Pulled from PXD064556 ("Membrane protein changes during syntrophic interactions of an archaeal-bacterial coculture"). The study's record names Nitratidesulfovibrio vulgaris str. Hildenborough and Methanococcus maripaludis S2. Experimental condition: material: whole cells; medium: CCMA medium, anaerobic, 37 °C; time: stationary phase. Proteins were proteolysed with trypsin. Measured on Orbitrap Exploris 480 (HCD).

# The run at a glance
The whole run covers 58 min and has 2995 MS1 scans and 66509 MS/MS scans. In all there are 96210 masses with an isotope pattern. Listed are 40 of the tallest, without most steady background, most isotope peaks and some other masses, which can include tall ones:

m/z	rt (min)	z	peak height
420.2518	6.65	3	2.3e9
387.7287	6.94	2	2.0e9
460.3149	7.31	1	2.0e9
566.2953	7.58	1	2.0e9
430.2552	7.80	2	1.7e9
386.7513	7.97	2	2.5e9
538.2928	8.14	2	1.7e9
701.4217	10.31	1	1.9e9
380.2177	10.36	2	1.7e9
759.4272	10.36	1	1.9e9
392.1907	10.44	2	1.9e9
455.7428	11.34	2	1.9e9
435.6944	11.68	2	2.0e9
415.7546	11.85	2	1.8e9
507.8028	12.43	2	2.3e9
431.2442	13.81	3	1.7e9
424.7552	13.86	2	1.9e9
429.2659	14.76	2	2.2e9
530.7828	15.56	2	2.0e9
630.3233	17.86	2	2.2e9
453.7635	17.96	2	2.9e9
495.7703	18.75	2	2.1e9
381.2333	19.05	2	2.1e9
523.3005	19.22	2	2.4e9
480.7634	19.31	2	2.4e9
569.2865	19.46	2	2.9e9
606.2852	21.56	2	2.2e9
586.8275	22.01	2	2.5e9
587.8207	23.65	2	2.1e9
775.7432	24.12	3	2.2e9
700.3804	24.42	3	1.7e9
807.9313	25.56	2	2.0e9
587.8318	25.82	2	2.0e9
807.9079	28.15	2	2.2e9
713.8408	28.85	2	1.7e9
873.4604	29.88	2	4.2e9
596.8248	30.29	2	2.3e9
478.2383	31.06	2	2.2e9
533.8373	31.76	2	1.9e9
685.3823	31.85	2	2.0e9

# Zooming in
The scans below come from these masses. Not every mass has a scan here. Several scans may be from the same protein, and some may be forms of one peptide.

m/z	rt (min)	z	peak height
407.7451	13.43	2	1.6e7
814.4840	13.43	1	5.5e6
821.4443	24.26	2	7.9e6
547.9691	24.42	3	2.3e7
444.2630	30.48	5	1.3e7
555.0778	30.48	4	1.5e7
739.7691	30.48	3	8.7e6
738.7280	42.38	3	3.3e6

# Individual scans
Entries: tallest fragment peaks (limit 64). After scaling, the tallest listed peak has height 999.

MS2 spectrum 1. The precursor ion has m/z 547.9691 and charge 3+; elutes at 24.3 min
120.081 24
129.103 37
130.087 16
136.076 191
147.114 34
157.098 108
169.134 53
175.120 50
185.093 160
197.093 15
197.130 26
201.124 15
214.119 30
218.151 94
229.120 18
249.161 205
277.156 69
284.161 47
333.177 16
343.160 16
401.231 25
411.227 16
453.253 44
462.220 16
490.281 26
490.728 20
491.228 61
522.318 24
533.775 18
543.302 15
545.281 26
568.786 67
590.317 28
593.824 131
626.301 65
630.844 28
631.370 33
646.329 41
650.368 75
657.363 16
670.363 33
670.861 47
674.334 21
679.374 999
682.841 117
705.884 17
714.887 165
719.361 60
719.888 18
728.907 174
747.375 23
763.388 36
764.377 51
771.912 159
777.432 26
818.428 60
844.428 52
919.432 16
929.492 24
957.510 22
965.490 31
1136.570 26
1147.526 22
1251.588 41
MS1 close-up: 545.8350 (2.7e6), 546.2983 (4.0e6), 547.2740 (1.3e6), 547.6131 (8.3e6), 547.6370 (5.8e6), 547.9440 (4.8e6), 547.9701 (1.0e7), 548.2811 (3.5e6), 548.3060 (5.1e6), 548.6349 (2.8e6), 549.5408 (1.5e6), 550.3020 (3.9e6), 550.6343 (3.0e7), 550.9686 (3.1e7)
Ions assigned: 714.887 is y_12^2 | 771.912 is y_13^2 | 593.824 is y_10^2 | 650.368 is y_11^2 | 175.120 is y_1 | 763.388 is y_13-17^2 | 214.119 is b_2 | 490.281 is y_4 | 929.492 is y_8 | 705.884 is y_12-18^2 | 343.160 is b_3 | 197.093 is b_2-17 | 543.302 is y_9^2
Plausible peptides:
1) VNEITRPDNLAMIR (very high)
Likely co-fragmented peptide: IYLDGNFVEKEDAK, charge 3, m/z 547.61; its peaks: 147.114 is y_1 | 218.151 is y_2 | 277.156 is b_2 | 333.177 is y_3 | 462.220 is y_4 | 590.317 is y_5 | 719.361 is y_6 | 818.428 is y_7 | 1136.570 is y_10 | 1251.588 is y_11

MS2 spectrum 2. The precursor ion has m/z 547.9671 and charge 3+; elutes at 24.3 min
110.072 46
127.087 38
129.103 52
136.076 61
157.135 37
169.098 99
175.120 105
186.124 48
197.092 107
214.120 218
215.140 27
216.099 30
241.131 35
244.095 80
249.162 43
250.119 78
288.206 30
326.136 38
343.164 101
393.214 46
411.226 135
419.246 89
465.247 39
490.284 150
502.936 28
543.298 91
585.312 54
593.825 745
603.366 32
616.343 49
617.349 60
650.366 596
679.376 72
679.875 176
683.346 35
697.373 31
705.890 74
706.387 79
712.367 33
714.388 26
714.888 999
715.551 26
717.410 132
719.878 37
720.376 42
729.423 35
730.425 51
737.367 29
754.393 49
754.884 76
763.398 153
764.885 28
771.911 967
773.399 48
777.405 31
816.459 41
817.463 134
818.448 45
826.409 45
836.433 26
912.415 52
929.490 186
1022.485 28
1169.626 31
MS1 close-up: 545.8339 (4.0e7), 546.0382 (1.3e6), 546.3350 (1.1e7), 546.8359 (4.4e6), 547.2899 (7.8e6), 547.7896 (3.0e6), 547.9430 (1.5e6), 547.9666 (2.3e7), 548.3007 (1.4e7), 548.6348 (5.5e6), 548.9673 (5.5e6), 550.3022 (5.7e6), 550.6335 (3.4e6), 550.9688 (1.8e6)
The same precursor as scan 1 and at about the same time. Shared peaks include that scan's y_1, y_4, y_8, y_9^2, y_10^2, y_11^2, y_12^2 and y_13^2.
Ions assigned: 714.888 is y_12^2 | 771.911 is y_13^2 | 593.825 is y_10^2 | 650.366 is y_11^2 | 214.120 is b_2 | 929.490 is y_8 | 763.398 is y_13-17^2 | 490.284 is y_4 | 717.410 is y_6 | 197.092 is b_2-17 | 175.120 is y_1 | 343.164 is b_3 | 543.298 is y_9^2 | 419.246 is y_3 | 244.095 is internal-NE | 706.387 is y_12-18^2 isotope | 705.890 is y_12-18^2 | 585.312 is y_10-17^2 | 186.124 is a_2 | 465.247 is y_8^2 | 326.136 is b_3-17 | 603.366 is y_5 | 1169.626 is y_10-17 | 216.099 is internal-NE-28 | 288.206 is y_2 | 1022.485 is b_9-17 | 215.140 is internal-IT
Plausible peptides:
1) VNEITRPDNLAMIR (very high)

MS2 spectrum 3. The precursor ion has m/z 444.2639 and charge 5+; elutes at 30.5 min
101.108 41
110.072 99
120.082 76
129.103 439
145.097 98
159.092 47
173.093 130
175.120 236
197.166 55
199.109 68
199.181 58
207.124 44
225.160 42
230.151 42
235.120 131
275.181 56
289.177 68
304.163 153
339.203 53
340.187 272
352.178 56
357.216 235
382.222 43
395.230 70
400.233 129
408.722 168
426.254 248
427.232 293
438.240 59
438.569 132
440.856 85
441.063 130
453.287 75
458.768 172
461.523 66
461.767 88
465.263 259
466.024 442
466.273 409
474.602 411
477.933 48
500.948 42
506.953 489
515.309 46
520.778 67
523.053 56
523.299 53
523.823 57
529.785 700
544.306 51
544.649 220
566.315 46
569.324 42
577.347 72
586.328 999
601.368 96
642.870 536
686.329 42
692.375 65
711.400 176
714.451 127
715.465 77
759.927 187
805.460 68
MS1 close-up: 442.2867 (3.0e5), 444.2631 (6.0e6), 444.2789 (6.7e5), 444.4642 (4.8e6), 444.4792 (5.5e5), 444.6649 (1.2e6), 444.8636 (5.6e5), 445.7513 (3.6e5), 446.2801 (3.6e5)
Ions assigned: 586.328 is y_9^2 | 529.785 is y_8^2 | 642.870 is y_10^2 | 506.953 is y_12^3 | 474.602 is y_11^3 | 340.187 is b_3-17 | 465.263 is y_7^2 | 175.120 is y_1 | 357.216 is b_3 | 544.649 is y_13^3 | 759.927 is y_12^2 | 711.400 is y_11^2 | 458.768 is b_8-17^2 | 408.722 is y_6^2 | 304.163 is y_2 | 235.120 is y_5^3 | 110.072 is H immonium | 440.856 is precursor-17^5 | 520.778 is y_8-18^2 | 523.823 is b_9^2 | 352.178 is y_5^2 | 339.203 is b_3-18 | 515.309 is b_9-17^2 | 225.160 is b_2-17 | 230.151 is internal-TK | 686.329 is y_5-17 | 101.108 is a_1
Plausible peptides:
1) KLDTKLPHLLELLNREER (very high)

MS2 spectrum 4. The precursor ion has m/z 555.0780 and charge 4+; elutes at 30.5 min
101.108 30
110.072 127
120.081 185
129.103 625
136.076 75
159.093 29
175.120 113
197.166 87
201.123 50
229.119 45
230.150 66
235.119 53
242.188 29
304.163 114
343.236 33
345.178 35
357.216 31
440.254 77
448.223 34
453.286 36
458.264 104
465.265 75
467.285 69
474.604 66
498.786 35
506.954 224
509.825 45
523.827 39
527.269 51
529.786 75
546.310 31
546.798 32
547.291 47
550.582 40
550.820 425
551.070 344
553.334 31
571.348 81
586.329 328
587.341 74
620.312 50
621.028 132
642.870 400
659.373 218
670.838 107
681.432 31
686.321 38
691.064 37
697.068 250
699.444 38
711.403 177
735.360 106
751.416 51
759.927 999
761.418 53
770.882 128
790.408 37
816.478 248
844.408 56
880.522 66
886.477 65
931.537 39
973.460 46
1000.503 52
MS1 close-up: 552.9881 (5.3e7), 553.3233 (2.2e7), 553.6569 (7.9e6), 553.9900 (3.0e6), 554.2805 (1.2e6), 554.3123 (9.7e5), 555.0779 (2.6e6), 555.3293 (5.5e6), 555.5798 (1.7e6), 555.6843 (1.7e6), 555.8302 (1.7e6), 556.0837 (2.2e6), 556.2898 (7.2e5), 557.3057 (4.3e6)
The same neutral mass as scan 3, in a different charge state and at about the same time. The peaks in common include that scan's y_7^2, y_8^2, y_9^2, y_10^2, y_11^2, y_11^3, y_12^2 and y_12^3.
Ions assigned: 759.927 is y_12^2 | 550.820 is precursor-17^4 | 642.870 is y_10^2 | 551.070 is precursor-17^4 isotope | 586.329 is y_9^2 | 697.068 is y_17^3 | 816.478 is y_13^2 | 506.954 is y_12^3 | 659.373 is y_16^3 | 711.403 is y_11^2 | 621.028 is y_15^3 | 110.072 is H immonium | 304.163 is y_2 | 175.120 is y_1 | 458.264 is b_4 | 440.254 is b_4-18 | 529.786 is y_8^2 | 465.265 is y_7^2 | 467.285 is b_8^2 | 474.604 is y_11^3 | 880.522 is y_14^2 | 230.150 is internal-TK | 235.119 is y_5^3 | 751.416 is y_12-17^2 | 201.123 is internal-LD-28 | 229.119 is internal-LD | 523.827 is b_9^2 | 699.444 is b_6 | 686.321 is y_5-17 | 345.178 is internal-DTK | 343.236 is internal-TKL | 681.432 is b_6-18 | 357.216 is b_3 | 101.108 is a_1 | 242.188 is b_2
Plausible peptides:
1) KLDTKLPHLLELLNREER (very high)

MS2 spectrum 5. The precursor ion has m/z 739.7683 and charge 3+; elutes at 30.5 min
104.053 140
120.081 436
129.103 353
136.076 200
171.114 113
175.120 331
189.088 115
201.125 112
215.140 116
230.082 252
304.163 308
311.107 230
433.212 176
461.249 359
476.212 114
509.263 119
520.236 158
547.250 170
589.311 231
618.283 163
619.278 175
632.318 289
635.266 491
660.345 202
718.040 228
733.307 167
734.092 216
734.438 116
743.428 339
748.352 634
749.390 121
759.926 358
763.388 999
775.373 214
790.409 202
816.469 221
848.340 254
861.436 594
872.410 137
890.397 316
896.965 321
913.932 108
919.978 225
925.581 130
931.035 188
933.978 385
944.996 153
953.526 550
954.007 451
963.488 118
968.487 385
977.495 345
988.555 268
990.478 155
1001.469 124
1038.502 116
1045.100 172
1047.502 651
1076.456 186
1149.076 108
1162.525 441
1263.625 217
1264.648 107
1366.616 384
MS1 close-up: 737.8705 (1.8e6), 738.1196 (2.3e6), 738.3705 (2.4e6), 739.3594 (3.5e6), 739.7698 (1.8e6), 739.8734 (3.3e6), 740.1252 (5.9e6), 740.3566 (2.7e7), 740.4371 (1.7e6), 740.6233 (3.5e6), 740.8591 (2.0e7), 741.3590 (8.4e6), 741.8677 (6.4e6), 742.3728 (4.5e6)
Same neutral mass as scan 3, at another charge and at about the same time. Recurring here: that scan's y_1, y_2 and y_12^2.
Ions assigned: 759.926 is y_12^2 | 175.120 is y_1 | 304.163 is y_2 | 988.555 is y_16^2 | 589.311 is y_4 | 816.469 is y_13^2 | 734.092 is precursor-17^3 | 931.035 is y_15^2 | 433.212 is y_3 | 1045.100 is y_17^2
Plausible peptides:
1) KLDTKLPHLLELLNREER (high)
Likely co-fragmented peptide: IGFDGELIDTDER, charge 2, m/z 740.35; its peaks: 171.114 is b_2 | 520.236 is y_4 | 619.278 is b_6 | 635.266 is y_5 | 748.352 is y_6 | 861.436 is y_7 | 990.478 is y_8 | 1047.502 is y_9 | 1162.525 is y_10 | 1366.616 is y_12

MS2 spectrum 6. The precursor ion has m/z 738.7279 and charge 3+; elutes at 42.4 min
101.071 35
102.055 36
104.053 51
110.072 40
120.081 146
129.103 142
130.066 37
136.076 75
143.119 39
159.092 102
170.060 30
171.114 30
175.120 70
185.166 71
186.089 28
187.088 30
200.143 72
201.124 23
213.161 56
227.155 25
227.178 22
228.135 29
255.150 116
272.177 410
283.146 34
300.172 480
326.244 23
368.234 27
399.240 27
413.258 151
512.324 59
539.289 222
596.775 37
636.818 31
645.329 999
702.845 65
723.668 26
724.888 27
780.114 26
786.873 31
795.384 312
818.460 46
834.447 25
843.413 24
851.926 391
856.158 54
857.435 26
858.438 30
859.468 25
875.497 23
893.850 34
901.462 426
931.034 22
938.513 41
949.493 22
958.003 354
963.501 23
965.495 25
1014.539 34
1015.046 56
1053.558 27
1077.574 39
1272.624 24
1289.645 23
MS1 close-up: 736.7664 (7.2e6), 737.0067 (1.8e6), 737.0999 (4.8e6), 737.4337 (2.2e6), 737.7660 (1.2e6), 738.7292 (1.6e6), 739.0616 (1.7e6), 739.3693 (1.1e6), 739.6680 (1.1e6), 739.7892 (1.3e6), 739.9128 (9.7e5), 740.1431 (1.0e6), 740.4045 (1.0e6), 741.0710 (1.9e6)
Ions assigned: 645.329 is y_12^2 | 300.172 is b_2 | 901.462 is y_17^2 | 272.177 is a_2 | 851.926 is y_16^2 | 958.003 is y_18^2 | 795.384 is y_15^2 | 539.289 is y_10^2 | 413.258 is b_3 | 159.092 is W immonium | 185.166 is internal-IV-28 | 175.120 is y_1 | 702.845 is y_13^2 | 512.324 is b_4 | 213.161 is internal-IV | 1015.046 is y_19^2 isotope | 104.053 is M immonium | 1077.574 is y_10 | 1014.539 is y_19^2 | 636.818 is y_12-17^2 | 786.873 is y_15-17^2 | 228.135 is internal-IN | 186.089 is internal-NA | 843.413 is y_16-17^2 | 1272.624 is y_12-17 | 326.244 is internal-LIV | 875.497 is y_8 | 1289.645 is y_12 | 227.178 is internal-LI | 949.493 is y_18-17^2
Plausible peptides:
1) WLIVINADPDAMASAMALRR (very high)

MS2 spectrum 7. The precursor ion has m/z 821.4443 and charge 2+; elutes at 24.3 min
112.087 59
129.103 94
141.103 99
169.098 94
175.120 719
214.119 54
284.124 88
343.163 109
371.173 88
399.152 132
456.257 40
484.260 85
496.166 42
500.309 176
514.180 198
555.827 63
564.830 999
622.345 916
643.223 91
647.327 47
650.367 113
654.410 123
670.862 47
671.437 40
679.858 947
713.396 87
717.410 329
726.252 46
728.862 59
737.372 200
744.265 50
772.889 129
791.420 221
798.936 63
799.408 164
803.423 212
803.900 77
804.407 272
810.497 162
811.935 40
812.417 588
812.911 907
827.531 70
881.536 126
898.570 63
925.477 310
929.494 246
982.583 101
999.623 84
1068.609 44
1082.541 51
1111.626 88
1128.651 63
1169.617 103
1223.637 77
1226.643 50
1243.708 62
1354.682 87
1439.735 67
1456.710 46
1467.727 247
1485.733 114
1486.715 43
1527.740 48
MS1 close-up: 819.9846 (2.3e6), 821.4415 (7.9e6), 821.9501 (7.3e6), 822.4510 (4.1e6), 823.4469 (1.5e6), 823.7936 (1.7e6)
Same neutral mass as scan 2, at another charge and at about the same time. Recurring here: scan 2's b_2, b_3, y_1, y_6, y_8 and y_11^2.
Ions assigned: 175.120 is y_1 | 717.410 is y_6 | 925.477 is b_8 | 929.494 is y_8 | 650.367 is y_11^2 | 343.163 is b_3 | 1169.617 is y_10-17 | 1354.682 is b_12 | 713.396 is b_6 | 1223.637 is b_11 | 112.087 is R-17 immonium | 214.119 is b_2
Plausible peptides:
1) VNEITRPDNLAMIR (very high)

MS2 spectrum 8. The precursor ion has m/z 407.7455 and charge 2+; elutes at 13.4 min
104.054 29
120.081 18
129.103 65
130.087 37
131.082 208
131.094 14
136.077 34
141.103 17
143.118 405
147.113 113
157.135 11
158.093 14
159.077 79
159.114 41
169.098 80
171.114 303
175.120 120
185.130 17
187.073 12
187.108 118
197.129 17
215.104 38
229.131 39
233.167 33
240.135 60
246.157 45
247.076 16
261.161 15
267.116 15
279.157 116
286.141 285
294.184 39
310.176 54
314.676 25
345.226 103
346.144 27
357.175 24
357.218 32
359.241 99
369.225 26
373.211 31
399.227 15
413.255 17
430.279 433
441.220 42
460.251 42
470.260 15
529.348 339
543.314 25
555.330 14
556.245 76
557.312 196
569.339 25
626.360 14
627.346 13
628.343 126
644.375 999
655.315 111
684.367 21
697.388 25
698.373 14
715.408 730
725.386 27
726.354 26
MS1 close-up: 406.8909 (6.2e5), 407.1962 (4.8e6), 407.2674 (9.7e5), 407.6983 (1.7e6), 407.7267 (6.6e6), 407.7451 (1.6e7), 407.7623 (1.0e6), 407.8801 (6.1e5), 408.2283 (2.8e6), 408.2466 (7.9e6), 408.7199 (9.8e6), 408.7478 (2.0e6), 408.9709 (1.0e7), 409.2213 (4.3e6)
Ions assigned: 644.375 is y_6 | 715.408 is y_7 | 430.279 is y_4 | 143.118 is a_2 | 529.348 is y_5 | 171.114 is b_2 | 286.141 is b_3 | 175.120 is y_1 | 187.108 is internal-DV-28 | 359.241 is y_3 | 246.157 is y_2 | 229.131 is y_2-17 | 215.104 is internal-DV | 413.255 is y_4-17 | 185.130 is internal-AI | 399.227 is precursor-17^2 | 158.093 is y_1-17 | 626.360 is y_6-18 | 627.346 is y_6-17 | 187.073 is internal-AD | 157.135 is internal-AI-28
Plausible peptides:
1) VADVAIAR (very high)
Likely co-fragmented peptide: SAVDMYK, charge 2, m/z 407.20; its peaks: 147.113 is y_1 | 159.077 is b_2 | 310.176 is y_2 | 441.220 is y_3 | 556.245 is y_4 | 655.315 is y_5 | 726.354 is y_6

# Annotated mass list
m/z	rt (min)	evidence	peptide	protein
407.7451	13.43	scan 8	VADVAIAR	DHH family protein (Q72EW2)
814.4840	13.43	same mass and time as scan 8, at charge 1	VADVAIAR	DHH family protein (Q72EW2)
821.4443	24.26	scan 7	VNEITRPDNLAMIR	DHH family protein (Q72EW2)
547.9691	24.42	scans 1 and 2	VNEITRPDNLAMIR	DHH family protein (Q72EW2)
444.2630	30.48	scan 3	KLDTKLPHLLELLNREER	DHH family protein (Q72EW2)
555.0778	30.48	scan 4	KLDTKLPHLLELLNREER	DHH family protein (Q72EW2)
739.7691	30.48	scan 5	KLDTKLPHLLELLNREER	DHH family protein (Q72EW2)
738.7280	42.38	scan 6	WLIVINADPDAMASAMALRR	DHH family protein (Q72EW2)

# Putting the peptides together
- Scans 1, 2, 3, 4, 5, 6, 7 and 8: 4 peptides of DHH family protein (DVU_0456, Q72EW2, Nitratidesulfovibrio vulgaris). These scans cover residues 6-43 and 49-70 of its 335 residues.